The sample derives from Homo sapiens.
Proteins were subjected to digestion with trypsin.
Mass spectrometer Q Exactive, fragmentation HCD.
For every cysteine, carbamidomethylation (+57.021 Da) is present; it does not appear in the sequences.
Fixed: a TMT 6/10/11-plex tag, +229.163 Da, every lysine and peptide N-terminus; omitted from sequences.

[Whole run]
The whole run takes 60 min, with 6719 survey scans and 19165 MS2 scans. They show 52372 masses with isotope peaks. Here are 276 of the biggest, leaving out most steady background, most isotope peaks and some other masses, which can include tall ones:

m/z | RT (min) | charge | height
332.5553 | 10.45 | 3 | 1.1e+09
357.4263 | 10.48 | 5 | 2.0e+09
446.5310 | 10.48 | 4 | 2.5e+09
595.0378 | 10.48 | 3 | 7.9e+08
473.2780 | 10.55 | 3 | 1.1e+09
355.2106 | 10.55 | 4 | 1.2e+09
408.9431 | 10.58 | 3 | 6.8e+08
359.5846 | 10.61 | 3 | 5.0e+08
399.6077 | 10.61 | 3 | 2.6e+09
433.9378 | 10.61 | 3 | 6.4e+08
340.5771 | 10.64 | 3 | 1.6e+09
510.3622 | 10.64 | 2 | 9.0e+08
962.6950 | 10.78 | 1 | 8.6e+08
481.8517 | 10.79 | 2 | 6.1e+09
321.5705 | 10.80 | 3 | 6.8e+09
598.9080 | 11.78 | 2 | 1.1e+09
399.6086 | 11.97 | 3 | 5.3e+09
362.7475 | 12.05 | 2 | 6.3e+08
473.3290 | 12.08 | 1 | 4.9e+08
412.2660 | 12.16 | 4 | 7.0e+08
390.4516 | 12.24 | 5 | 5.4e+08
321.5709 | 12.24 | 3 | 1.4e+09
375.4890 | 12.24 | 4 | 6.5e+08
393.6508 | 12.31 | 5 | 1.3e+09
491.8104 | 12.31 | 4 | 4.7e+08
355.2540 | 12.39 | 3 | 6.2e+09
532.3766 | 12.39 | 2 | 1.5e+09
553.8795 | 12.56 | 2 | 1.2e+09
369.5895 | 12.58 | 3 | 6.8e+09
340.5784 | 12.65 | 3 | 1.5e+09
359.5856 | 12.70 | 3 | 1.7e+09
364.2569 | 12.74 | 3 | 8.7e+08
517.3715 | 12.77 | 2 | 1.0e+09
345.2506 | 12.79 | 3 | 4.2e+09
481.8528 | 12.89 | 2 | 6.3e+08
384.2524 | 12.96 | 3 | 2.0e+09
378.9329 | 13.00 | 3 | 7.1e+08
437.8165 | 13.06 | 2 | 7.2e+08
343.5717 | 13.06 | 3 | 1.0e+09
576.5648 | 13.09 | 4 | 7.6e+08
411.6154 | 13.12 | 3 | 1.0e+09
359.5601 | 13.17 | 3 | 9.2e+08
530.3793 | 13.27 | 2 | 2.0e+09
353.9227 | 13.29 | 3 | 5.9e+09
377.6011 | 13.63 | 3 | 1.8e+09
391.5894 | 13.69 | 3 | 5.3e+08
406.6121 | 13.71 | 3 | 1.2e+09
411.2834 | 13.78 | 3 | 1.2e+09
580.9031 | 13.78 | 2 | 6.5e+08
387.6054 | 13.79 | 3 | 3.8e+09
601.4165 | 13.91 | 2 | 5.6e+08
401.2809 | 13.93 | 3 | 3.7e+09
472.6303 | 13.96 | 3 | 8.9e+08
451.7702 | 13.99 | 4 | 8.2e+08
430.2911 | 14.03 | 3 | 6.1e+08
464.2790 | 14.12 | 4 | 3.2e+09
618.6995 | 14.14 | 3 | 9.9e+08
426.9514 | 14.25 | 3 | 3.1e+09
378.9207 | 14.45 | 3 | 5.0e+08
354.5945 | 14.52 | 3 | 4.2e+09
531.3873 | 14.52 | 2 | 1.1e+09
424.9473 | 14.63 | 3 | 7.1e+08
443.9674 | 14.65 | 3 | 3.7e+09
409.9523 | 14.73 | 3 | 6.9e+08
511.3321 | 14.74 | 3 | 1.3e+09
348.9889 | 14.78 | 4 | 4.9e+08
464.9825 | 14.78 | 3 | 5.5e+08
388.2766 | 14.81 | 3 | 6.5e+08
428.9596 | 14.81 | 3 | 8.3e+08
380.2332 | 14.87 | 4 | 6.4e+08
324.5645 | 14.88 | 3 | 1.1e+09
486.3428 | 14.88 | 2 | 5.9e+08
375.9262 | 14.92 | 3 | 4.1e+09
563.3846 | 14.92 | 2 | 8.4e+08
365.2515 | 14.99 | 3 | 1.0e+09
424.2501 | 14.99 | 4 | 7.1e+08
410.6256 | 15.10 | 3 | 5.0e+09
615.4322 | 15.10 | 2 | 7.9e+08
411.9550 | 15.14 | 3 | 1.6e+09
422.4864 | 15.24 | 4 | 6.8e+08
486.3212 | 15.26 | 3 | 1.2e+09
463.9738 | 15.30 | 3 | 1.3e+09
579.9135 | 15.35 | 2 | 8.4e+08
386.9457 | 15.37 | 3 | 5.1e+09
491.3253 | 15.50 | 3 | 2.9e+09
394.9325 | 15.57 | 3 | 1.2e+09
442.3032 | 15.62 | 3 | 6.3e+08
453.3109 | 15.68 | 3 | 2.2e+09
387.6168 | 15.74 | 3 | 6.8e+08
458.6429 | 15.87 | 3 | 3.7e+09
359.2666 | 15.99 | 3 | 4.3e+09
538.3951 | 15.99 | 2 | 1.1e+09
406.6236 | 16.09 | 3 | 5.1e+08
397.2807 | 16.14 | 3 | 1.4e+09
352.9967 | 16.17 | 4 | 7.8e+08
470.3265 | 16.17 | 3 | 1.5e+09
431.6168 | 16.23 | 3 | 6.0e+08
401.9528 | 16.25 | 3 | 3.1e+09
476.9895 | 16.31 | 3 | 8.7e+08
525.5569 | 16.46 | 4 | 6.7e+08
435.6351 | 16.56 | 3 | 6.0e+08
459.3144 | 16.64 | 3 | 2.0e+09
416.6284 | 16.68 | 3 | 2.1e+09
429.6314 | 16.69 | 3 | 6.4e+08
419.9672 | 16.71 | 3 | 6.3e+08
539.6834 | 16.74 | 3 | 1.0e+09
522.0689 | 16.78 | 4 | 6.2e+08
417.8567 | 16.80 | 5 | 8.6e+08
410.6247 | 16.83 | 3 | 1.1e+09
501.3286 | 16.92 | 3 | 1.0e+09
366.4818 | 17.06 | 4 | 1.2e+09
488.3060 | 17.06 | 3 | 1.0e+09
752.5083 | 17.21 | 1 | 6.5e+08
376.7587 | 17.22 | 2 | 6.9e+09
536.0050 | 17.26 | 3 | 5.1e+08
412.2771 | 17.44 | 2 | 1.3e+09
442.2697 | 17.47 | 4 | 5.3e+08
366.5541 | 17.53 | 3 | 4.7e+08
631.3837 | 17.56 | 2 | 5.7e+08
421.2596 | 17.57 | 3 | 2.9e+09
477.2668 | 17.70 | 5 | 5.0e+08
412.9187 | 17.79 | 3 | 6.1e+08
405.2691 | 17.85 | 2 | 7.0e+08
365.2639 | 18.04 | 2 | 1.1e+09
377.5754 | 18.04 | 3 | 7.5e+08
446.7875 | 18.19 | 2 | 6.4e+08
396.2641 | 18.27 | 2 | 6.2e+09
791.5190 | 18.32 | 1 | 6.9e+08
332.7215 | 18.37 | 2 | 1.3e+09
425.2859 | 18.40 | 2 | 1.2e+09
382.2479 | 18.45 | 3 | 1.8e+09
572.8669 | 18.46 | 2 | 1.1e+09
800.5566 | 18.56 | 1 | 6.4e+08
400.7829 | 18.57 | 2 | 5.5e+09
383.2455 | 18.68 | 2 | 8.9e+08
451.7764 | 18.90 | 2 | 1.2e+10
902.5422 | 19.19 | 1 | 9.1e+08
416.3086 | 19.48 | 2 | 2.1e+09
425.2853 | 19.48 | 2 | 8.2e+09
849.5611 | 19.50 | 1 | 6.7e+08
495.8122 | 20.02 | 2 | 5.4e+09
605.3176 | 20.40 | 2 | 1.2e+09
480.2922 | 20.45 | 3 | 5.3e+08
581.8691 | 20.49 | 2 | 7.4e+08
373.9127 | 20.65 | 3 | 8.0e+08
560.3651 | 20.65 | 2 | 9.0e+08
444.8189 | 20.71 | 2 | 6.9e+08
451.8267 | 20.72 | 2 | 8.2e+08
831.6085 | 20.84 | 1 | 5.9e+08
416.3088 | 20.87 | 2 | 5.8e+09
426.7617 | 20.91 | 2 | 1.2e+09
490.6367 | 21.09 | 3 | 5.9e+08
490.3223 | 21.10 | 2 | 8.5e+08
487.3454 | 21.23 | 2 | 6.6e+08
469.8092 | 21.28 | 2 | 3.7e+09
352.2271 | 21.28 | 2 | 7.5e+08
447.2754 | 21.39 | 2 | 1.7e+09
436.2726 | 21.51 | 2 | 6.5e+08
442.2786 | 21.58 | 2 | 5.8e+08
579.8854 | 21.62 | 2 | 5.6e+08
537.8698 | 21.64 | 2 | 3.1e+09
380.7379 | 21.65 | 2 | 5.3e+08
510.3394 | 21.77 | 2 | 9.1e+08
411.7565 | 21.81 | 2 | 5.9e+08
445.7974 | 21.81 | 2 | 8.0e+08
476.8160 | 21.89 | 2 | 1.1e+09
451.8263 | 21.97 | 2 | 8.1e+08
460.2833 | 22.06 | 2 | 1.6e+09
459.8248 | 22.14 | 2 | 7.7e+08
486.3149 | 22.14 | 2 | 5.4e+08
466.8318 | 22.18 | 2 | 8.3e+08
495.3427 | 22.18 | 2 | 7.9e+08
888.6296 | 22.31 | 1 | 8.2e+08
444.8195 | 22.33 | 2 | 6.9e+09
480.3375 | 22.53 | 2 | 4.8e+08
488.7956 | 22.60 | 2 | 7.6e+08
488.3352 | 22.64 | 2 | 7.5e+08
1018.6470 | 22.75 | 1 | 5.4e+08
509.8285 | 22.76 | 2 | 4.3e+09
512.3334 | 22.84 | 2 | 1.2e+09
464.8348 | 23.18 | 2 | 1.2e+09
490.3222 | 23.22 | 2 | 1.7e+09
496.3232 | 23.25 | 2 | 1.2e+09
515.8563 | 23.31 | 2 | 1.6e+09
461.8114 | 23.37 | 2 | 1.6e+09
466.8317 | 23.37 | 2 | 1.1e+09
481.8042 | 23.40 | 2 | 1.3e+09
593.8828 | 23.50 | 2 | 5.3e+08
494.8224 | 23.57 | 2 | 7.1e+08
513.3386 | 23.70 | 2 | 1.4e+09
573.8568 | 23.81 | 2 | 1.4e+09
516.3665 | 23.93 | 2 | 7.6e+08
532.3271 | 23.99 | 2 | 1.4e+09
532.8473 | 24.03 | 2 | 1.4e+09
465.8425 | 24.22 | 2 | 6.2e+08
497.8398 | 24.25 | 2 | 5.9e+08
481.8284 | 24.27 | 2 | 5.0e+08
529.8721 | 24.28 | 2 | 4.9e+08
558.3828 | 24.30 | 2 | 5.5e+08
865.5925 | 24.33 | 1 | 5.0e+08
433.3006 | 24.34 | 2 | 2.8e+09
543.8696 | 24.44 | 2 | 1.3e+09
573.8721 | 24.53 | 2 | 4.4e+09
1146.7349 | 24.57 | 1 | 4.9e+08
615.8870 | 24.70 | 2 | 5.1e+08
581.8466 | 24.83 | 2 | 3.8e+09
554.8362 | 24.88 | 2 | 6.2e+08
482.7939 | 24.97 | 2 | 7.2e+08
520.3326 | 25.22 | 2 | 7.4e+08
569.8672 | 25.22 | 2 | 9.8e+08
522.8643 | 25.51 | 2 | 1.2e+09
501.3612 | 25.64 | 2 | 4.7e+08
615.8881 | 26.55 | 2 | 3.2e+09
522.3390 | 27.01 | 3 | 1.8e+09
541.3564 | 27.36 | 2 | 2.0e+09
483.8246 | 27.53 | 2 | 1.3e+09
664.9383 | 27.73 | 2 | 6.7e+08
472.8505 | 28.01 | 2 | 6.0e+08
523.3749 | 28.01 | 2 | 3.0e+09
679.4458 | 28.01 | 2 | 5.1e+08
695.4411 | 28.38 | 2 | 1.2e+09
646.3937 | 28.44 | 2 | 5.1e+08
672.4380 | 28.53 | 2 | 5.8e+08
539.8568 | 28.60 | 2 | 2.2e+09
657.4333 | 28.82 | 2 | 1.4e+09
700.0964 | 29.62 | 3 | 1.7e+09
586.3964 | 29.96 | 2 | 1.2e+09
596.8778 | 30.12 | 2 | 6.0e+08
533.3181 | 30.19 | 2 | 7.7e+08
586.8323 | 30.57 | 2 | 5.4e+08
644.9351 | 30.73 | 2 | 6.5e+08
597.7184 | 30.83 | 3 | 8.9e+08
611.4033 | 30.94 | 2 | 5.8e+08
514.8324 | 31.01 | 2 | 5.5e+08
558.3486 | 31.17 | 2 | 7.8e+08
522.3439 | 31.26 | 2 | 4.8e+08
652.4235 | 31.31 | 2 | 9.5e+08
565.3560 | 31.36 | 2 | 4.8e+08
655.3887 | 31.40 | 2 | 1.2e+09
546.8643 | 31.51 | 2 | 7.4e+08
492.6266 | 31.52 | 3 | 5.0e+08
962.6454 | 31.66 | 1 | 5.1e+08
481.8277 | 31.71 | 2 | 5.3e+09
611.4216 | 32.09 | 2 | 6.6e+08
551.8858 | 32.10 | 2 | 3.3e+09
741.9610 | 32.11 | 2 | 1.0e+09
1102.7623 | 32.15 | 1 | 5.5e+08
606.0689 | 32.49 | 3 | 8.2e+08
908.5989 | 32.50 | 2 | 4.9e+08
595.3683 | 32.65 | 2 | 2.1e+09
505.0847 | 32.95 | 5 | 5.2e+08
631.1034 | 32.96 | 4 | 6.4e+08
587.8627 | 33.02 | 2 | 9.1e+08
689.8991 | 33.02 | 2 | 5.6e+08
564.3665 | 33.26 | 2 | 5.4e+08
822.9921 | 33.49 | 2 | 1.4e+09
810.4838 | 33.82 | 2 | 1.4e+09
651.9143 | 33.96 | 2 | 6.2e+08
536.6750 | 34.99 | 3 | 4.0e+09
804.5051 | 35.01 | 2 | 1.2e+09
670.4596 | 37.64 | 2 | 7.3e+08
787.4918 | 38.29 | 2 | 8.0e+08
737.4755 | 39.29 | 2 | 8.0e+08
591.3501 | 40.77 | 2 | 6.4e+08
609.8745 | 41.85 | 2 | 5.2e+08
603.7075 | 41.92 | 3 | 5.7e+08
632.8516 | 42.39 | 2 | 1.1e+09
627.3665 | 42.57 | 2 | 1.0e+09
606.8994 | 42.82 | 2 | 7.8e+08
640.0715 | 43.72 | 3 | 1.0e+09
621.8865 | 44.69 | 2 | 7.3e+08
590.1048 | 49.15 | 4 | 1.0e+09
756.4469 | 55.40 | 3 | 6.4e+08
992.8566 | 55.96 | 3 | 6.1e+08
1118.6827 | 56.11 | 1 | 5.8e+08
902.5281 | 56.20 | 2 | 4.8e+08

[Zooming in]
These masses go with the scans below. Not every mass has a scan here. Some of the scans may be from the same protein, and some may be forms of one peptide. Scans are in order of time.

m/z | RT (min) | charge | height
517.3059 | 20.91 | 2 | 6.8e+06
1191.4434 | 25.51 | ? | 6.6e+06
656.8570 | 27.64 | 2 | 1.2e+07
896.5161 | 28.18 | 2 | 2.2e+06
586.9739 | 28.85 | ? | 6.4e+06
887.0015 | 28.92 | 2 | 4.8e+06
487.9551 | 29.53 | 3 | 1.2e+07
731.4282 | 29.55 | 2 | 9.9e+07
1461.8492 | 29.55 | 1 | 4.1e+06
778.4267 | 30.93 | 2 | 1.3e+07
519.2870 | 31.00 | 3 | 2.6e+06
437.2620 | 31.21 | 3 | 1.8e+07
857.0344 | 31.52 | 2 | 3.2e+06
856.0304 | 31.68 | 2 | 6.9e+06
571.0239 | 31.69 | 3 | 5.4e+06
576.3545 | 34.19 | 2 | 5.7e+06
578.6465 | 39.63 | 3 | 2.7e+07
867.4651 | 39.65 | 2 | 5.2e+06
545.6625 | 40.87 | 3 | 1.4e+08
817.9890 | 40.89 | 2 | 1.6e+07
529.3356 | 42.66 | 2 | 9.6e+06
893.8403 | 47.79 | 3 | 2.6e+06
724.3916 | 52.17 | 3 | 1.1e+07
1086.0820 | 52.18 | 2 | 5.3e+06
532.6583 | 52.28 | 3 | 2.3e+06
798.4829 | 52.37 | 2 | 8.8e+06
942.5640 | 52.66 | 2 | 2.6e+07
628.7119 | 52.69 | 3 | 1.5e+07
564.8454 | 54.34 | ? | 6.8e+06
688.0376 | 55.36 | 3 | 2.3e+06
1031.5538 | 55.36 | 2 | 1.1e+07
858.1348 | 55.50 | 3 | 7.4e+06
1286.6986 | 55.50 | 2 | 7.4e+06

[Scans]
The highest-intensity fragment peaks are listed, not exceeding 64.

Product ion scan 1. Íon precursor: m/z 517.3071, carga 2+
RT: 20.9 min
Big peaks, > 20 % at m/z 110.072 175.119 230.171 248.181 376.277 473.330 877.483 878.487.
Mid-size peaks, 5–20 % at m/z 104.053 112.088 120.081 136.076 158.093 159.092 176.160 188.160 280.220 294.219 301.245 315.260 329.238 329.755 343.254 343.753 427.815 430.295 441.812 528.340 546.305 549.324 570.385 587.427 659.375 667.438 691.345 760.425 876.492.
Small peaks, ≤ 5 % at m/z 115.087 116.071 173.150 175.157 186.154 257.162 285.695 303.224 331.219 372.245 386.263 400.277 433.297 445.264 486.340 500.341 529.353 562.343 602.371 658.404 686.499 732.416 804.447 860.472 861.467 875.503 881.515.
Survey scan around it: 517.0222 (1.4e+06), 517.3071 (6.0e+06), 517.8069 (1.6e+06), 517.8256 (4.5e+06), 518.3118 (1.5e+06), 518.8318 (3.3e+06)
Marked peaks: 230.171 (cleaved tag); 175.119 (y1+); 528.340 (b3+); 343.254 (b1+); 158.093 (y1-NH3+); 315.260 (a1+); 659.375 (b4+); 760.425 (b5+); 112.088 (R-NH3 immonium); 104.053 (M immonium); 400.277 (b2+); 257.162 (y2-NH3+); 500.341 (a3+)
Potential peptides:
1. LGQMTVR, probability 98%
From: Tenascin-X (TNXB, P22105)

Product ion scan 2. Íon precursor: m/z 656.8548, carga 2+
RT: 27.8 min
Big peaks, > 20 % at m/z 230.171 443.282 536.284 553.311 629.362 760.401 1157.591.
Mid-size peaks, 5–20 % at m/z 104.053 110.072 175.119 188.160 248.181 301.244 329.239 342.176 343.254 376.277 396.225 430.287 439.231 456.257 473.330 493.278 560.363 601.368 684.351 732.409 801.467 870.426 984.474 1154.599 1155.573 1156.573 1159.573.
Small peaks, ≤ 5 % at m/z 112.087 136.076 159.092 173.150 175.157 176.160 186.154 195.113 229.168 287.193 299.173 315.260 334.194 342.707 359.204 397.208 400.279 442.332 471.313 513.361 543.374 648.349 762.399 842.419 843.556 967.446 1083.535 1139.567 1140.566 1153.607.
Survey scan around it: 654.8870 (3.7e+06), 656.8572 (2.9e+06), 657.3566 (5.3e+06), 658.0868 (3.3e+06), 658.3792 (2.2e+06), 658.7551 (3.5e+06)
Marked peaks: 230.171 (cleaved tag); 629.362 (b3+); 553.311 (y5+); 760.401 (b4+); 443.282 (b2+); 536.284 (y5-NH3+); 601.368 (a3+); 301.244 (a1+); 175.119 (y1+); 329.239 (b1+); 439.231 (y4-NH3+); 984.474 (y8+); 456.257 (y4+); 732.409 (a4+); 684.351 (y6+); 104.053 (M immonium); 870.426 (y7+); 342.176 (y3-NH3+); 112.087 (R-NH3 immonium); 159.092 (W immonium); 648.349 (prec-NH3++); 359.204 (y3+); 195.113 (int PP); 967.446 (y8-NH3+)
Potential peptides:
1. VNWMPPPSR, probability 99%
From: Tenascin-X (TNXB, P22105) (or a close relative)

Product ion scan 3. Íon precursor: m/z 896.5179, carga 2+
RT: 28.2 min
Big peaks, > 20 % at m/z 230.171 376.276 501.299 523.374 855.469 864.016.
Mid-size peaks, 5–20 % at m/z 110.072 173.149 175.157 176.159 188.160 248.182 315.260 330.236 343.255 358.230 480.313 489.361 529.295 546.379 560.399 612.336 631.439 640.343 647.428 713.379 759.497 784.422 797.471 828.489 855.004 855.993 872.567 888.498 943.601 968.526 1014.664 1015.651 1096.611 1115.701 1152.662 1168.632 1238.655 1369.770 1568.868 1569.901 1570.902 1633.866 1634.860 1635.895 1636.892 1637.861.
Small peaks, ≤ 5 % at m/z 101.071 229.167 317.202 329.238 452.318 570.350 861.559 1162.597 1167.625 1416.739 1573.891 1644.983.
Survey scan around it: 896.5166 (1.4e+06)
Marked peaks: 230.171 (cleaved tag); 376.276 (y1+); 489.361 (y2+); 343.255 (b1+); 110.072 (H immonium); 480.313 (b2+); 315.260 (a1+); 647.428 (y4+); 546.379 (y3+); 640.343 (b3+); 452.318 (a2+); 101.071 (Q immonium); 861.559 (y6+); 1416.739 (b10+)
Potential peptides:
1. LHCYQTLTGIK, probability 99%
From: Trafficking protein particle complex subunit 4 (TRAPPC4, Q9Y296)

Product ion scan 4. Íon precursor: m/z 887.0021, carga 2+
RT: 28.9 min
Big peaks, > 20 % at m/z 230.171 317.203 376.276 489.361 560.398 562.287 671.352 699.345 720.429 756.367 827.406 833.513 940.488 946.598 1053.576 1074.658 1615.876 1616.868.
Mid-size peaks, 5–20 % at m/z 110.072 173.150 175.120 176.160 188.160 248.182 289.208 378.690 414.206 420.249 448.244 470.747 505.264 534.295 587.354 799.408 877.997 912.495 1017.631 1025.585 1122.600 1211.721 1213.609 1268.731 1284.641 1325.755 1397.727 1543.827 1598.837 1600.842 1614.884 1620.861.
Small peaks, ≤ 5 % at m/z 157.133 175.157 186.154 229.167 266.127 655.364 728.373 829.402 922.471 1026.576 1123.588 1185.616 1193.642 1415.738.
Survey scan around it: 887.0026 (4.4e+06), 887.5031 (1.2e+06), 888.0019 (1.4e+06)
Marked peaks: 230.171 (cleaved tag); 376.276 (y1+); 720.429 (y4+); 827.406 (b7+); 940.488 (b8+); 1074.658 (y8+); 699.345 (b5+); 562.287 (b4+); 756.367 (b6+); 671.352 (a5+); 317.203 (b1+); 833.513 (y5+); 489.361 (y2+); 1053.576 (b9+); 560.398 (y3+); 946.598 (y6+); 505.264 (b3+); 448.244 (b2+); 799.408 (a7+); 414.206 (b7++); 1284.641 (b11+); 470.747 (b8++); 912.495 (a8+); 110.072 (H immonium); 1017.631 (y7+); 1213.609 (b10+); 289.208 (a1+); 420.249 (a2+); 1211.721 (y9+); 877.997 (prec-H2O++); 1397.727 (b12+); 1325.755 (y11+); 1025.585 (a9+); 378.690 (b6++); 534.295 (a4+); 1268.731 (y10+); 728.373 (a6+); 1185.616 (a10+); 266.127 (int HGA); 922.471 (b8-H2O+)
Potential peptides:
1. SMGGHGALICALK, probability 99%
From: S-formylglutathione hydrolase (ESD, P10768)

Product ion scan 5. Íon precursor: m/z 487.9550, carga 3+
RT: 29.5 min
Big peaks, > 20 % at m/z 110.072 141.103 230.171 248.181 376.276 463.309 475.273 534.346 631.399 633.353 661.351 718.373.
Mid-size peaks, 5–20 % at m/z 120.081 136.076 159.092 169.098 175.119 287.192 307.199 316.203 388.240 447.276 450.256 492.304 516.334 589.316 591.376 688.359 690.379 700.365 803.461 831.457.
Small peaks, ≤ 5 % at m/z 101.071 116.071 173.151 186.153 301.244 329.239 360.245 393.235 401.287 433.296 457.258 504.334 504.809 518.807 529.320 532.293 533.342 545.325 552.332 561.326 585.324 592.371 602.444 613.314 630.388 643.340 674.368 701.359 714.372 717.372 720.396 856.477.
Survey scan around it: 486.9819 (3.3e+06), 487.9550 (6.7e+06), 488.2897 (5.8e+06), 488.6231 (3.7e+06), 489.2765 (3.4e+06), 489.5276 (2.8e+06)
Marked peaks: 718.373 (b5+); 463.309 (y2+); 534.346 (y3+); 631.399 (y4+); 230.171 (cleaved tag); 141.103 (int PA-CO); 376.276 (y1+); 475.273 (b3+); 661.351 (b4+); 633.353 (a4+); 316.203 (y4++); 803.461 (a6+); 169.098 (int PA); 690.379 (a5+); 388.240 (b2+); 831.457 (b6+); 516.334 (y3-H2O+); 159.092 (W immonium); 700.365 (b5-H2O+); 447.276 (a3+); 287.192 (b1+); 307.199 (y4-H2O++); 360.245 (a2+); 457.258 (b3-H2O+); 643.340 (b4-H2O+)
Potential peptides:
1. GTSWGLPASK, probability 99%
From: Tenascin-X (TNXB, P22105)

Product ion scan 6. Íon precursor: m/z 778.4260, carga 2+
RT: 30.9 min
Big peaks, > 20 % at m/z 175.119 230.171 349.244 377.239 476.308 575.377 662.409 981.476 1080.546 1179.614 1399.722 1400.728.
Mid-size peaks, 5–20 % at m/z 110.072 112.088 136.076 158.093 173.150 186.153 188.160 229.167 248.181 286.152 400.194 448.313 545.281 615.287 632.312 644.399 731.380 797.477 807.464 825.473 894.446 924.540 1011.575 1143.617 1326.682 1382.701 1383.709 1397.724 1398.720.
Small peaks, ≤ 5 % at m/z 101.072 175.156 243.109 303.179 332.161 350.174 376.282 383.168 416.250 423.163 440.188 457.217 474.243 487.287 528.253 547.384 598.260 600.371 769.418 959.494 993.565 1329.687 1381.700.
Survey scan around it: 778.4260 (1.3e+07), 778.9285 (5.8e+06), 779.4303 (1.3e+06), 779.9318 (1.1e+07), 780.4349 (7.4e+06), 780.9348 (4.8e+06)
Marked peaks: 230.171 (cleaved tag); 377.239 (b1+); 476.308 (b2+); 981.476 (y9+); 349.244 (a1+); 1080.546 (y10+); 175.119 (y1+); 1179.614 (y11+); 662.409 (b4+); 575.377 (b3+); 825.473 (b5+); 924.540 (b6+); 448.313 (a2+); 136.076 (Y immonium); 632.312 (y6+); 894.446 (y8+); 644.399 (b4-H2O+); 807.464 (b5-H2O+); 731.380 (y7+); 158.093 (y1-NH3+); 1011.575 (b7+); 286.152 (y2-NH3+); 400.194 (y3-NH3+); 545.281 (y5+); 112.088 (R-NH3 immonium); 797.477 (a5+); 615.287 (y6-NH3+); 303.179 (y2+); 474.243 (y4+); 769.418 (prec-H2O++); 332.161 (int VSY-H2O); 993.565 (b7-H2O+); 547.384 (a3+); 457.217 (y4-NH3+); 243.109 (int NQ); 350.174 (int VSY); 101.072 (Q immonium); 528.253 (y5-NH3+)
Potential peptides:
1. FVVSYVSAGNQR, probability 99%
From: Tenascin-X (TNXB, P22105)

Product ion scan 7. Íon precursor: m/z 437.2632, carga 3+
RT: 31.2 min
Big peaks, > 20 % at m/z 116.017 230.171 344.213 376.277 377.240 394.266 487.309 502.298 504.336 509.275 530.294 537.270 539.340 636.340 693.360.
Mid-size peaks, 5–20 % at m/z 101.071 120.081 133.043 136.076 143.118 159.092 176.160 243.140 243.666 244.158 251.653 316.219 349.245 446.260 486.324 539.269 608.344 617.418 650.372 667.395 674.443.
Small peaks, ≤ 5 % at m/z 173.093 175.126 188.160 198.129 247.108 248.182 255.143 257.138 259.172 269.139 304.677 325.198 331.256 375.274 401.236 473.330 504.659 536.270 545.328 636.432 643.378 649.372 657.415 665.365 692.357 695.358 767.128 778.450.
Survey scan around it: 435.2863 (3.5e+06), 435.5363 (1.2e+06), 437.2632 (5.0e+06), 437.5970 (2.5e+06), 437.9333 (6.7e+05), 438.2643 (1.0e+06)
Marked peaks: 376.277 (y1+); 537.270 (b2+); 693.360 (b4+); 230.171 (cleaved tag); 504.336 (y2+); 377.240 (b1+); 487.309 (y2-NH3+); 509.275 (a2+); 636.340 (b3+); 608.344 (a3+); 101.071 (Q immonium); 349.245 (a1+); 486.324 (y2-H2O+); 617.418 (y3+); 244.158 (y2-NH3++); 674.443 (y4+); 133.043 (C(cam) immonium); 120.081 (F immonium); 665.365 (a4+); 657.415 (y4-NH3+)
Potential peptides:
1. FCVGLQK, probability 99%
From: Creatine kinase M-type (CKM, P06732)

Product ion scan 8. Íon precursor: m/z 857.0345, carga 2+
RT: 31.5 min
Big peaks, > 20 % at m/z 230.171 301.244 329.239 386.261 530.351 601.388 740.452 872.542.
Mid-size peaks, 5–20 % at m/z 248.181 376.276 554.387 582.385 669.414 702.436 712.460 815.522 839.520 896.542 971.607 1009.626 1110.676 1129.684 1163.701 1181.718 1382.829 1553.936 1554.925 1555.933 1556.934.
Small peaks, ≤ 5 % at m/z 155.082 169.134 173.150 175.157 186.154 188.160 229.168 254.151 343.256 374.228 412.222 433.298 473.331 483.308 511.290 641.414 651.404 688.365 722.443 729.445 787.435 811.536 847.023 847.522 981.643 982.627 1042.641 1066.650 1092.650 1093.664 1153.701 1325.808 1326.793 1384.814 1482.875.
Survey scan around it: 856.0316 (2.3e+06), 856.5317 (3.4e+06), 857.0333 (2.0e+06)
Marked peaks: 530.351 (y3+); 230.171 (cleaved tag); 329.239 (b1+); 601.388 (y4+); 301.244 (a1+); 740.452 (b6+); 386.261 (b2+); 872.542 (y7+); 376.276 (y1+); 669.414 (b5+); 702.436 (y5+); 839.520 (b7+); 896.542 (b8+); 554.387 (a4+); 582.385 (b4+); 1009.626 (b9+); 1110.676 (b10+); 1181.718 (b11+); 1382.829 (y13+); 971.607 (y8+); 712.460 (a6+); 1129.684 (y10+); 1163.701 (b11-H2O+); 815.522 (y6+); 254.151 (int GPV); 1042.641 (y9+); 847.522 (prec-NH3++); 433.298 (y2+); 722.443 (b6-H2O+); 1325.808 (y12+); 155.082 (int GP); 847.023 (prec-H2O++); 651.404 (b5-H2O+); 511.290 (int PVSAVG)
Potential peptides:
1. VGPVSAVGLTAPGK at M+2, probability 99%
From: Tenascin-X (TNXB, P22105)

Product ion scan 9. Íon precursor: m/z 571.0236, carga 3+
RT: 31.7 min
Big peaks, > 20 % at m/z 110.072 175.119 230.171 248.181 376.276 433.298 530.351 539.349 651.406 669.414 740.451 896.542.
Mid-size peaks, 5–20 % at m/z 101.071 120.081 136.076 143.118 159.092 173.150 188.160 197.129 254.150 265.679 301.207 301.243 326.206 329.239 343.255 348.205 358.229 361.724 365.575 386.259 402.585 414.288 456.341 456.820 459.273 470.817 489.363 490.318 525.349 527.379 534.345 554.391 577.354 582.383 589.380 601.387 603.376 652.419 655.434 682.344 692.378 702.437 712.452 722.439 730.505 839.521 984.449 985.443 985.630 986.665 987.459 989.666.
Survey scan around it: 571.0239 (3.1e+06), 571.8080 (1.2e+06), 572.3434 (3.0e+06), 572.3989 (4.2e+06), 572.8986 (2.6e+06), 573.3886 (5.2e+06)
Marked peaks: 530.351 (y3+); 230.171 (cleaved tag); 740.451 (b6+); 376.276 (y1+); 896.542 (b8+); 669.414 (b5+); 433.298 (y2+); 651.406 (b5-H2O+); 265.679 (y3++); 601.387 (y4+); 839.521 (b7+); 329.239 (b1+); 386.259 (b2+); 254.150 (int GPV); 582.383 (b4+); 702.437 (y5+); 712.452 (a6+); 722.439 (b6-H2O+); 197.129 (int PV); 554.391 (a4+); 301.243 (a1+)
Potential peptides:
1. VGPVSAVGLTAPGK, probability 99%
From: Tenascin-X (TNXB, P22105)

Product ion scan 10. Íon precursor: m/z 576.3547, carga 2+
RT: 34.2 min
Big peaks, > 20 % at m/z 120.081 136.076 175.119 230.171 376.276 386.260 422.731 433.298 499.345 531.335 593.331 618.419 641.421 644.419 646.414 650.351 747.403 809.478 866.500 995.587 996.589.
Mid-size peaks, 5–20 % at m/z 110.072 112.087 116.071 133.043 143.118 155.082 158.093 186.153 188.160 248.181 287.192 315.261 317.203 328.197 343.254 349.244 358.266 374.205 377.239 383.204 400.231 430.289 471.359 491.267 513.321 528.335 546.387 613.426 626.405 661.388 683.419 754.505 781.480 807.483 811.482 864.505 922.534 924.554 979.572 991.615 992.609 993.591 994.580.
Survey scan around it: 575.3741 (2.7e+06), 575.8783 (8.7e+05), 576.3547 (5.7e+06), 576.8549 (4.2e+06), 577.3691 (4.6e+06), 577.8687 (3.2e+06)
Marked peaks: 230.171 (cleaved tag); 136.076 (Y immonium); 175.119 (y1+); 531.335 (b3+); 644.419 (b4+); 864.505 (b6+); 158.093 (y1-NH3+); 317.203 (b1+); 807.483 (b5+); 430.289 (b2+); 491.267 (y4-NH3+); 328.197 (y3-NH3+); 626.405 (b4-H2O+); 513.321 (b3-H2O+); 112.087 (R-NH3 immonium)
Potential peptides:
1. SLTLYGLR, probability 99%
From: Tenascin-X (TNXB, P22105) (or a close relative)

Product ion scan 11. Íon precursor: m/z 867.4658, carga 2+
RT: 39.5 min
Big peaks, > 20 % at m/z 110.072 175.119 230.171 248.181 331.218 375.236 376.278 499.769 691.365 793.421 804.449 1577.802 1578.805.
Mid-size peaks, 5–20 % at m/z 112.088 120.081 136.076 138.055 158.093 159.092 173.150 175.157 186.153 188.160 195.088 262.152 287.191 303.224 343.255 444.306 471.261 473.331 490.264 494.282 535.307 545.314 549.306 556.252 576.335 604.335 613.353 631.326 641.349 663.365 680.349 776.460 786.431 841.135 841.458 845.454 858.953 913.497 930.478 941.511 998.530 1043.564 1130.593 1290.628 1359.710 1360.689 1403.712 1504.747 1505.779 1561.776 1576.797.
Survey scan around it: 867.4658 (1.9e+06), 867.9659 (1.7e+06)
Marked peaks: 230.171 (cleaved tag); 375.236 (y3+); 110.072 (H immonium); 331.218 (b1+); 804.449 (b5+); 175.119 (y1+); 499.769 (b7++); 691.365 (b4+); 793.421 (y7+); 930.478 (y8+); 1290.628 (y11+); 680.349 (b10++); 120.081 (F immonium); 303.224 (a1+); 941.511 (b6+); 776.460 (a5+); 604.335 (b3+); 1359.710 (b10+); 1130.593 (y10+); 471.261 (b6++); 444.306 (b2+); 1403.712 (y12+); 858.953 (prec-NH3++); 1043.564 (y9+); 998.530 (b7+); 576.335 (a3+); 195.088 (int HG); 549.306 (b8++); 786.431 (b5-H2O+); 262.152 (y2+); 112.088 (R-NH3 immonium); 490.264 (y4+); 158.093 (y1-NH3+)
Potential peptides:
1. TLCSLHGVFDLSR, probability 99%
From: Tenascin-X (TNXB, P22105)

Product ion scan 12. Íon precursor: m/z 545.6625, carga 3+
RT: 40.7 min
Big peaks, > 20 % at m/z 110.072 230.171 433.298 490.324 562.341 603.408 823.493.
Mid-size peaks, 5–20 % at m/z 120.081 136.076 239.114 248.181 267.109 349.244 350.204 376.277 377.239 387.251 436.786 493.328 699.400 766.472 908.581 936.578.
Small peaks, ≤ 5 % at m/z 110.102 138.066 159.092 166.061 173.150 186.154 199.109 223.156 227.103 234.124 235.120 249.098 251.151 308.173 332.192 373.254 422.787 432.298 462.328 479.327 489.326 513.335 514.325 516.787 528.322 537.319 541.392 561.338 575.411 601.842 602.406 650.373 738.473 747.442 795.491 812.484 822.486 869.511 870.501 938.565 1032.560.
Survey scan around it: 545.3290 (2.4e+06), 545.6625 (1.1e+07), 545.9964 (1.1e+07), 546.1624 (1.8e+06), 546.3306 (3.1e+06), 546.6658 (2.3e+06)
Marked peaks: 110.072 (H immonium); 562.341 (y3+); 823.493 (b5+); 433.298 (y2+); 603.408 (b3+); 490.324 (b2+); 230.171 (cleaved tag); 136.076 (Y immonium); 377.239 (b1+); 376.277 (y1+); 766.472 (b4+); 350.204 (y4++); 699.400 (y4+); 936.578 (b6+); 908.581 (a6+); 267.109 (int HE); 120.081 (F immonium); 349.244 (a1+); 239.114 (int HE-CO); 462.328 (a2+); 738.473 (a4+); 869.511 (y6+); 575.411 (a3+); 249.098 (int HE-H2O); 251.151 (int LH); 1032.560 (y7+); 308.173 (int GLH); 601.842 (b8++); 528.322 (b7-H2O++); 223.156 (int LH-CO); 537.319 (b7++); 516.787 (y7++); 812.484 (y5+)
Potential peptides:
1. FLLYGLHEGK, probability 99%
From: Tenascin-X (TNXB, P22105) (or a close relative)

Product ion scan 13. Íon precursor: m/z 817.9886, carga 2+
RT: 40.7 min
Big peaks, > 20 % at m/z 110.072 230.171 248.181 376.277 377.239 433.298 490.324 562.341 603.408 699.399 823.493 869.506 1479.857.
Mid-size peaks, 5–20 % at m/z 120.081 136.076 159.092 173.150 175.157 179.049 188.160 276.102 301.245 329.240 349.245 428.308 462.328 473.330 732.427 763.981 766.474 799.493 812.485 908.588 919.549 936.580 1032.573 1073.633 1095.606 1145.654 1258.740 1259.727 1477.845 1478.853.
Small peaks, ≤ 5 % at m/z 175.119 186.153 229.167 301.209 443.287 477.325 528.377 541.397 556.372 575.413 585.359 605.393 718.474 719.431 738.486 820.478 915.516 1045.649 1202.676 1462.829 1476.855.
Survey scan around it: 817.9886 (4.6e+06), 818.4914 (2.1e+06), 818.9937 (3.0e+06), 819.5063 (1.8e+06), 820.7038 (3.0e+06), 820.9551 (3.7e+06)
The same neutral mass as scan 12, at another charge and at about the same time. Recurring here: that scan's b6+, y1+, y2+, y3+, y4+, y5+, y6+ and y7+.
Marked peaks: 230.171 (cleaved tag); 490.324 (b2+); 377.239 (b1+); 433.298 (y2+); 603.408 (b3+); 699.399 (y4+); 110.072 (H immonium); 376.277 (y1+); 823.493 (b5+); 869.506 (y6+); 562.341 (y3+); 1032.573 (y7+); 349.245 (a1+); 936.580 (b6+); 120.081 (F immonium); 766.474 (b4+); 462.328 (a2+); 1145.654 (y8+); 136.076 (Y immonium); 1258.740 (y9+); 1073.633 (b7+); 908.588 (a6+); 812.485 (y5+); 1202.676 (b8+); 575.413 (a3+); 1045.649 (a7+)
Potential peptides:
1. FLLYGLHEGK, probability 99%
From: Tenascin-X (TNXB, P22105) (or a close relative)

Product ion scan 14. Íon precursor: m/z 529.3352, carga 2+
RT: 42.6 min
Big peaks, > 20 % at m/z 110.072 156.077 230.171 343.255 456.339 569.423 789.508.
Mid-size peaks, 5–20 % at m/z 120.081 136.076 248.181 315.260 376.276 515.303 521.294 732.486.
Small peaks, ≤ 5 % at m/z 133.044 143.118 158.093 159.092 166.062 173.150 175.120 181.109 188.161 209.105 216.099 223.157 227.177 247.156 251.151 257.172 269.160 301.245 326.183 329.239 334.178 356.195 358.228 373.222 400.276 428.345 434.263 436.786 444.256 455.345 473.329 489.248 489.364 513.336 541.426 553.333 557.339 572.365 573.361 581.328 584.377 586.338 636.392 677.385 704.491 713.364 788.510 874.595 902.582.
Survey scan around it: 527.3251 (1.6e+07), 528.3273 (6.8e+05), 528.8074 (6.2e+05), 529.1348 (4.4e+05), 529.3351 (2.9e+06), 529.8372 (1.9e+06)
Marked peaks: 156.077 (y1+); 110.072 (H immonium); 569.423 (b3+); 456.339 (b2+); 789.508 (b5+); 230.171 (cleaved tag); 343.255 (b1+); 732.486 (b4+); 136.076 (Y immonium); 315.260 (a1+); 428.345 (a2+); 704.491 (a4+); 541.426 (a3+); 251.151 (y2-H2O+); 269.160 (y2+); 326.183 (y3+); 334.178 (int LYG); 489.248 (y4+); 227.177 (int LL)
Potential peptides:
1. LLLYGLH, probability 98%
From: Tenascin-X (TNXB, P22105)

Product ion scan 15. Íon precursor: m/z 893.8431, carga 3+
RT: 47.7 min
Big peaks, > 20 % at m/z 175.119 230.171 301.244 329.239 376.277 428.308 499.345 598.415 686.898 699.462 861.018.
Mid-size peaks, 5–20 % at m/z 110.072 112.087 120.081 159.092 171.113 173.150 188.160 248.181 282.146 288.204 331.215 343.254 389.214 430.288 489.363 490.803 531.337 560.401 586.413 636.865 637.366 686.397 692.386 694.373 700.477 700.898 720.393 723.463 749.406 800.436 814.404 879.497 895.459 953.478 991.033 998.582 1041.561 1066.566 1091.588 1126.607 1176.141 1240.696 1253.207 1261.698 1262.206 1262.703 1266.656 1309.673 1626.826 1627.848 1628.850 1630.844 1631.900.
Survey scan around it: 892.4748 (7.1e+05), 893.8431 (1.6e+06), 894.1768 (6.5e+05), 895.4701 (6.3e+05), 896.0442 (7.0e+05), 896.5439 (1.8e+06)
Marked peaks: 230.171 (cleaved tag); 175.119 (y1+); 329.239 (b1+); 699.462 (b5+); 499.345 (b3+); 301.244 (a1+); 598.415 (b4+); 428.308 (b2+); 814.404 (y7+); 1176.141 (y21++); 720.393 (y12++); 1309.673 (y11-NH3+); 1126.607 (y20++); 389.214 (y3+); 991.033 (y17++); 1253.207 (b21++); 1041.561 (y18++); 159.092 (W immonium); 112.087 (R-NH3 immonium); 953.478 (y8-NH3+); 1066.566 (y9-NH3+)
Potential peptides:
1. VVAVTPTTLELGWLRPQAEVDR, probability 90%
From: Tenascin-X (TNXB, P22105)

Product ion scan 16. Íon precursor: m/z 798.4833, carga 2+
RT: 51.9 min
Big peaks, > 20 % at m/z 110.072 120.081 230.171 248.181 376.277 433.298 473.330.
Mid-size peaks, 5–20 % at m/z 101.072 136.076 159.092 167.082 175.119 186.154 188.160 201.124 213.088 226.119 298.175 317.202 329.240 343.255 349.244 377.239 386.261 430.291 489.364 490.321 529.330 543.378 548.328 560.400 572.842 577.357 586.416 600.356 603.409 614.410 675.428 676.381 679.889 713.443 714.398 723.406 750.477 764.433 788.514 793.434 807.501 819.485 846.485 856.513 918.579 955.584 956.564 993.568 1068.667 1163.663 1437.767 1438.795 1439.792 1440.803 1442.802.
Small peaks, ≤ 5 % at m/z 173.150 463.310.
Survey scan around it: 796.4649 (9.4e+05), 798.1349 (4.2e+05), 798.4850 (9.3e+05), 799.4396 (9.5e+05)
Marked peaks: 230.171 (cleaved tag); 120.081 (F immonium); 376.277 (y1+); 433.298 (y2+); 603.409 (b3+); 377.239 (b1+); 490.321 (b2+); 846.485 (y6+); 807.501 (b5+); 548.328 (y3+); 101.072 (Q immonium); 676.381 (y4+); 750.477 (b4+); 349.244 (a1+); 993.568 (y7+); 1163.663 (b8+)
Potential peptides:
1. FLLFGIQDGK, probability 99%
From: Tenascin-X (TNXB, P22105)

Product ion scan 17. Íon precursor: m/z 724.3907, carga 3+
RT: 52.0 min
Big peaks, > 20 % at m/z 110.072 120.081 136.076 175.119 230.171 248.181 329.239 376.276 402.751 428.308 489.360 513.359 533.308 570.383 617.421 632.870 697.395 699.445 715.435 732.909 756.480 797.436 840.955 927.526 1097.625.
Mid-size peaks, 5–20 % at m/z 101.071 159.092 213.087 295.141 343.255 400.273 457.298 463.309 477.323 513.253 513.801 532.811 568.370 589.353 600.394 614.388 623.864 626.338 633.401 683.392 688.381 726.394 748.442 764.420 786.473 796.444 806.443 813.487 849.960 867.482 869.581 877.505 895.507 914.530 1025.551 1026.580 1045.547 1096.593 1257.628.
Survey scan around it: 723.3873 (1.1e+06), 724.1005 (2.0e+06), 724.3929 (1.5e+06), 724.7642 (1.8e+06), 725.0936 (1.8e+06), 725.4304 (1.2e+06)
Marked peaks: 120.081 (F immonium); 230.171 (cleaved tag); 428.308 (b2+); 715.435 (b4+); 797.436 (y6+); 136.076 (Y immonium); 329.239 (b1+); 175.119 (y1+); 1257.628 (y10+); 726.394 (y5+); 159.092 (W immonium); 614.388 (b3+); 1045.547 (y8+); 101.071 (Q immonium); 786.473 (b5+); 914.530 (b6+)
Potential peptides:
1. VVWTAQPDTFAYFQLR, probability 99%
From: Tenascin-X (TNXB, P22105)
Probably co-isolated: LGIWGGNVALDNLQIK [z=3] - 376.276 (y1+); 400.273 (b2+); 489.360 (y2+); 513.359 (b3+); 617.421 (y3+); 699.445 (b4+); 813.487 (b6+); 927.526 (b7+); 1097.625 (b9+)

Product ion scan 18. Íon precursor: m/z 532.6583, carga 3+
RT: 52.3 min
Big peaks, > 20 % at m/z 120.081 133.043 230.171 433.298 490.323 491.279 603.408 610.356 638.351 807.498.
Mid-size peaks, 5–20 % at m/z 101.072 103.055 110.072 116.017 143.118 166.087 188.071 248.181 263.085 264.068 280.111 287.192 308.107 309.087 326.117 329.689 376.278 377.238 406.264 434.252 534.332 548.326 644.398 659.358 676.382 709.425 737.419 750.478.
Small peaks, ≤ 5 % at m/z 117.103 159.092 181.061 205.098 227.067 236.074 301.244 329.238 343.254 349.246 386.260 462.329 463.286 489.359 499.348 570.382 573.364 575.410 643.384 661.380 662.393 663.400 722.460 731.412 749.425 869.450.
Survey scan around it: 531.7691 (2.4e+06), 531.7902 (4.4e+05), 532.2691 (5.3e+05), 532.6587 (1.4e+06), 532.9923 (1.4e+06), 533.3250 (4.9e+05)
Same neutral mass as scan 16, at another charge and at about the same time. Shared peaks include scan 16's b2+, b3+, b4+, b5+, y1+, y2+, y3+ and y4+.
Marked peaks: 120.081 (F immonium); 807.498 (b5+); 603.408 (b3+); 230.171 (cleaved tag); 433.298 (y2+); 490.323 (b2+); 548.326 (y3+); 376.278 (y1+); 377.238 (b1+); 750.478 (b4+); 676.382 (y4+); 659.358 (y4-NH3+); 101.072 (Q immonium); 329.689 (y4-H2O++); 462.329 (a2+); 349.246 (a1+); 205.098 (int FG); 575.410 (a3+)
Potential peptides:
1. FLLFGIQDGK, probability 99%
From: Tenascin-X (TNXB, P22105)

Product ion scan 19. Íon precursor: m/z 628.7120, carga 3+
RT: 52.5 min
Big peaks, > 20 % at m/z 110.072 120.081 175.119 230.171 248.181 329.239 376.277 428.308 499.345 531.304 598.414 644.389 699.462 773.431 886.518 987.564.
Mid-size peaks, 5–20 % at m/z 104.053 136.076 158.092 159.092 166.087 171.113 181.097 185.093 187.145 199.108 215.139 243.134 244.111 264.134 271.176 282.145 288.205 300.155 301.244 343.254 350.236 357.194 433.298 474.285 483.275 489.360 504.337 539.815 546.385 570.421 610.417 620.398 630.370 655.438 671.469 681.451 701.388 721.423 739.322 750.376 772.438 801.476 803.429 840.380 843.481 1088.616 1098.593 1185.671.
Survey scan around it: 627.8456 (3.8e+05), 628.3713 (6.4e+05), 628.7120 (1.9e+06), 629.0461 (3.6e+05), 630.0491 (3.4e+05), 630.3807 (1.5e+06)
Relative to scan 15, this peptide measures about 795.39 Da lighter. The peaks in common include that scan's b1+, b2+, b3+, b4+, b5+ and y1+.
Marked peaks: 499.345 (b3+); 598.414 (b4+); 699.462 (b5+); 644.389 (y5+); 230.171 (cleaved tag); 773.431 (y6+); 531.304 (y4+); 428.308 (b2+); 175.119 (y1+); 329.239 (b1+); 987.564 (y8+); 886.518 (y7+); 681.451 (b5-H2O+); 171.113 (int VA); 282.145 (int TPT-H2O); 1185.671 (y10+); 159.092 (W immonium); 181.097 (int TP-H2O); 1088.616 (y9+); 187.145 (int TL-CO); 301.244 (a1+); 271.176 (y2-NH3+); 215.139 (int TL); 570.421 (a4+); 199.108 (int TP); 244.111 (int GW); 474.285 (y3+); 243.134 (int LE); 300.155 (int TPT); 158.092 (y1-NH3+); 357.194 (int LGW); 671.469 (a5+); 288.205 (y2+)
Potential peptides:
1. VVAVTPTTLELGWLR, probability 99%
From: Tenascin-X (TNXB, P22105)

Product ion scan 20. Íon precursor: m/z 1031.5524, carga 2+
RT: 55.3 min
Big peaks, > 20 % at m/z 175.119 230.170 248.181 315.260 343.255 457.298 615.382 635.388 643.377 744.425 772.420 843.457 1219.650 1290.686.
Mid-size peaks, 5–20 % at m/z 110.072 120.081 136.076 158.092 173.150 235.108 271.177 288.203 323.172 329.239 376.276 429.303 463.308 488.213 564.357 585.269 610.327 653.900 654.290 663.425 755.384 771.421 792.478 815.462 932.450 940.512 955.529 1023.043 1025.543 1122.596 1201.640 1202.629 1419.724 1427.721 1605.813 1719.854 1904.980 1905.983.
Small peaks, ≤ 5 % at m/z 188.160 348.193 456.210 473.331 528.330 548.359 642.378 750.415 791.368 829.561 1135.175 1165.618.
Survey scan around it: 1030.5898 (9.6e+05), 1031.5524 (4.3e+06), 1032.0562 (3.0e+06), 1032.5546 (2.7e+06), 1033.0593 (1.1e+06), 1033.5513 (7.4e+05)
Marked peaks: 230.170 (cleaved tag); 772.420 (b4+); 635.388 (y5+); 843.457 (b5+); 1219.650 (y11+); 457.298 (b2+); 343.255 (b1+); 1290.686 (y12+); 175.119 (y1+); 615.382 (a3+); 643.377 (b3+); 315.260 (a1+); 744.425 (a4+); 585.269 (int PPGAFD); 1122.596 (y10+); 1202.629 (y11-NH3+); 815.462 (a5+); 1419.724 (y13+); 1719.854 (y15+); 120.081 (F immonium); 429.303 (a2+); 1605.813 (y14+); 1025.543 (y9+); 1201.640 (y11-H2O+); 323.172 (int APPG); 271.177 (y2-NH3+); 1023.043 (prec-NH3++); 610.327 (y11++); 488.213 (int PGAFD); 288.203 (y2+); 940.512 (b6+); 235.108 (int SF); 158.092 (y1-NH3+); 1427.721 (b11+); 348.193 (int SFL); 750.415 (y6+); 548.359 (y4+); 1165.618 (b9+)
Potential peptides:
1. LNWEAPPGAFDSFLLR, probability 99%
From: Tenascin-X (TNXB, P22105) (or a close relative)

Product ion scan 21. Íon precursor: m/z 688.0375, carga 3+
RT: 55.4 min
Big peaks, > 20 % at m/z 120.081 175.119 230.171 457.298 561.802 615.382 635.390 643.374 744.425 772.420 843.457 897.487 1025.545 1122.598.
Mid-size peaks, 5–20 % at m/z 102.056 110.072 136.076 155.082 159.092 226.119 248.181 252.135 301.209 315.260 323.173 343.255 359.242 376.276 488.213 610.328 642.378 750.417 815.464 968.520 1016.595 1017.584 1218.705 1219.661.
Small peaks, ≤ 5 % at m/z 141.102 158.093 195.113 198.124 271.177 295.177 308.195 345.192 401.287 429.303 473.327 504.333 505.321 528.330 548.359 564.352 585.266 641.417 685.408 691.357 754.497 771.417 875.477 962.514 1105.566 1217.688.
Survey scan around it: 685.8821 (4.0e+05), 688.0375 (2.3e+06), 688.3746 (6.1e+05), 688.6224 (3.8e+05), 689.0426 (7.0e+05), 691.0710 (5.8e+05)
The same neutral mass as scan 20, in a different charge state and at about the same time. Recurring here: that scan's y1+, y4+, y5+, y6+, y9+, y10+, y11+ and y11++.
Marked peaks: 772.420 (b4+); 1122.598 (y10+); 843.457 (b5+); 457.298 (b2+); 643.374 (b3+); 635.390 (y5+); 230.171 (cleaved tag); 1025.545 (y9+); 120.081 (F immonium); 175.119 (y1+); 615.382 (a3+); 744.425 (a4+); 897.487 (y7+); 561.802 (y10++); 610.328 (y11++); 750.417 (y6+); 343.255 (b1+); 226.119 (int PGA); 155.082 (int PG); 1219.661 (y11+); 159.092 (W immonium); 102.056 (E immonium); 968.520 (y8+); 815.464 (a5+); 315.260 (a1+); 252.135 (int PPG); 488.213 (int PGAFD); 323.173 (int APPG); 1105.566 (y10-NH3+); 429.303 (a2+); 195.113 (int PP); 401.287 (y3+); 548.359 (y4+); 585.266 (int PPGAFD); 271.177 (y2-NH3+); 158.093 (y1-NH3+)
Potential peptides:
1. LNWEAPPGAFDSFLLR, probability 99%
From: Tenascin-X (TNXB, P22105) (or a close relative)

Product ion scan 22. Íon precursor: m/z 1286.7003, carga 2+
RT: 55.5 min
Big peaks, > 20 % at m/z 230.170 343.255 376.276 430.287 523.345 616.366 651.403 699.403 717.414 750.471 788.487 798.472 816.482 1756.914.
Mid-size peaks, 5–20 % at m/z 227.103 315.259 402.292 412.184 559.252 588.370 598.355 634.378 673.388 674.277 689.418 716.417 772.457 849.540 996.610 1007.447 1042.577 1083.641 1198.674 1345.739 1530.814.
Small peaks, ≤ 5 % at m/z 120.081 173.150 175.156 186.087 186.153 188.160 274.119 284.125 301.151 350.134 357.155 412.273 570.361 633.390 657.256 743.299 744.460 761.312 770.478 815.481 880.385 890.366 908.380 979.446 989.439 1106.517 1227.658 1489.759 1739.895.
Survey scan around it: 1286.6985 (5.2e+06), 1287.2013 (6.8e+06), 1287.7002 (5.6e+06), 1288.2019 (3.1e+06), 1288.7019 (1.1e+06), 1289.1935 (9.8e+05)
Marked peaks: 717.414 (b4+); 816.482 (b5+); 230.170 (cleaved tag); 430.287 (b2+); 651.403 (y3+); 616.366 (b3+); 750.471 (y4+); 523.345 (y2+); 343.255 (b1+); 376.276 (y1+); 699.403 (b4-H2O+); 798.472 (b5-H2O+); 1756.914 (y13+); 788.487 (a5+); 1083.641 (y7+); 588.370 (a3+); 315.259 (a1+); 689.418 (a4+); 674.277 (int PEGQFD); 849.540 (y5+); 412.184 (int PEGQ); 634.378 (y3-NH3+); 598.355 (b3-H2O+); 1042.577 (b7+); 996.610 (y6+); 1530.814 (y11+); 402.292 (a2+); 1198.674 (y8+); 1345.739 (y9+); 227.103 (int PE); 559.252 (int PEGQF); 1227.658 (b9+); 120.081 (F immonium); 412.273 (b2-H2O+); 633.390 (y3-H2O+); 284.125 (int PEG); 1489.759 (b11+); 1739.895 (y13-NH3+); 274.119 (int SW); 350.134 (int FDS); 186.087 (int GQ)
Potential peptides:
1. LSWTVPEGQFDSFVVQFK, probability 99%
From: Tenascin-X (TNXB, P22105)

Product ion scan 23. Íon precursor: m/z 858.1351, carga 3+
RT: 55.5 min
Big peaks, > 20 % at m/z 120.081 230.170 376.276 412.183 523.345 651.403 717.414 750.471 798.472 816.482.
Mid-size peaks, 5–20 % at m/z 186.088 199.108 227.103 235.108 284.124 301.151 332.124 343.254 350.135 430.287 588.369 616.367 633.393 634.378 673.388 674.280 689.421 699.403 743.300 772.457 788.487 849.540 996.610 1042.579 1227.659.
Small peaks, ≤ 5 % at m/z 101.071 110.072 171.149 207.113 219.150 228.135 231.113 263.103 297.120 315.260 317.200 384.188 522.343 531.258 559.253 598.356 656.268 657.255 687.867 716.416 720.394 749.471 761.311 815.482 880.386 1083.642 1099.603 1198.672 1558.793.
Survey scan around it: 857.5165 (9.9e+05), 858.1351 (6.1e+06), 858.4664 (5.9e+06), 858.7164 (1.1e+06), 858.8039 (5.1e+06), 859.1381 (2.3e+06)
Same neutral mass as scan 22, in a different charge state and at about the same time. Shared peaks include that scan's y1+, y2+, y3+, y4+, y5+, y6+, y7+ and y8+.
Marked peaks: 816.482 (b5+); 717.414 (b4+); 523.345 (y2+); 750.471 (y4+); 651.403 (y3+); 376.276 (y1+); 120.081 (F immonium); 412.183 (int PEGQ); 230.170 (cleaved tag); 798.472 (b5-H2O+); 699.403 (b4-H2O+); 849.540 (y5+); 674.280 (int PEGQFD); 227.103 (int PE); 788.487 (a5+); 616.367 (b3+); 634.378 (y3-NH3+); 430.287 (b2+); 1227.659 (b9+); 343.254 (b1+); 1042.579 (b7+); 332.124 (int FDS-H2O); 284.124 (int PEG); 186.088 (int GQ); 199.108 (int PE-CO); 350.135 (int FDS); 689.421 (a4+); 588.369 (a3+); 633.393 (y3-H2O+); 996.610 (y6+); 235.108 (int SF); 1099.603 (b8+); 1083.642 (y7+); 559.253 (int PEGQF); 1198.672 (y8+); 263.103 (int FD); 101.071 (Q immonium); 315.260 (a1+); 228.135 (int VQ); 207.113 (int SF-CO); 598.356 (b3-H2O+)
Potential peptides:
1. LSWTVPEGQFDSFVVQFK, probability 99%
From: Tenascin-X (TNXB, P22105)

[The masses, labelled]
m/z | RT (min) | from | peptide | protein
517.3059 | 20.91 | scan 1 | LGQMTVR | TNXB
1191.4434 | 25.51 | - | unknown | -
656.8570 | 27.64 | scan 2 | VNWMPPPSR | TNXB (or a close relative)
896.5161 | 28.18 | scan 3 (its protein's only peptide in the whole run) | LHCYQTLTGIK | TRAPPC4 (rests on one peptide)
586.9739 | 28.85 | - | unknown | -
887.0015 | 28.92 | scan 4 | SMGGHGALICALK | ESD
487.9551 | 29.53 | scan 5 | GTSWGLPASK | TNXB
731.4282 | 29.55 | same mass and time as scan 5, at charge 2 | GTSWGLPASK | TNXB
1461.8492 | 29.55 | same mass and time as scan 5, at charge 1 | GTSWGLPASK | TNXB
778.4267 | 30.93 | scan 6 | FVVSYVSAGNQR | TNXB
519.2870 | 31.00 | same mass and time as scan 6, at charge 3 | FVVSYVSAGNQR | TNXB
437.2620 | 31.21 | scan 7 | FCVGLQK | CKM
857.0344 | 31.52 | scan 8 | VGPVSAVGLTAPGK at M+2 | TNXB
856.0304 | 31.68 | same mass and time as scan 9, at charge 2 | VGPVSAVGLTAPGK | TNXB
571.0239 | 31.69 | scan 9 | VGPVSAVGLTAPGK | TNXB
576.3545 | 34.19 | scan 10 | SLTLYGLR | TNXB (or a close relative)
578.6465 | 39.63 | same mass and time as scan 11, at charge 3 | TLCSLHGVFDLSR | TNXB
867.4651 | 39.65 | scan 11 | TLCSLHGVFDLSR | TNXB
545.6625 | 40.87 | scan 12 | FLLYGLHEGK | TNXB (or a close relative)
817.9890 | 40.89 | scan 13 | FLLYGLHEGK | TNXB (or a close relative)
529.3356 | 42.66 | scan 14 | LLLYGLH | TNXB
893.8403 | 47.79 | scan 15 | VVAVTPTTLELGWLRPQAEVDR | TNXB
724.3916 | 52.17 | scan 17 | VVWTAQPDTFAYFQLR | TNXB
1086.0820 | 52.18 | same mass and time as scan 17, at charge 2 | VVWTAQPDTFAYFQLR | TNXB
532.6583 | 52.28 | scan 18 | FLLFGIQDGK | TNXB
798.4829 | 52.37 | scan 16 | FLLFGIQDGK | TNXB
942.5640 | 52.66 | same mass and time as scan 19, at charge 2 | VVAVTPTTLELGWLR | TNXB
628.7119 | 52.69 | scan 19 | VVAVTPTTLELGWLR | TNXB
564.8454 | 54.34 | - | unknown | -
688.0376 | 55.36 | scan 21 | LNWEAPPGAFDSFLLR | TNXB (or a close relative)
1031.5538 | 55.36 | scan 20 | LNWEAPPGAFDSFLLR | TNXB (or a close relative)
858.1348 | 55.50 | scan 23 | LSWTVPEGQFDSFVVQFK | TNXB
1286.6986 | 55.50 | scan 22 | LSWTVPEGQFDSFVVQFK | TNXB

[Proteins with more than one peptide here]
- Scans 1, 2, 5, 6, 8, 9, 10, 11, 12, 13, 14, 15, 16, 17, 18, 19, 20, 21, 22 and 23: 15 peptides of Tenascin-X (TNXB, P22105). These scans cover residues 141-153, 825-834, 848-881, 979-994, 1643-1652, 1692-1709, 1842-1848, 2197-2203, 2271-2284, 3622-3631, 3673-3688, 3730-3737 and 3774-3782 of its 4244 residues. 4 of the peptides could also come from a close relative.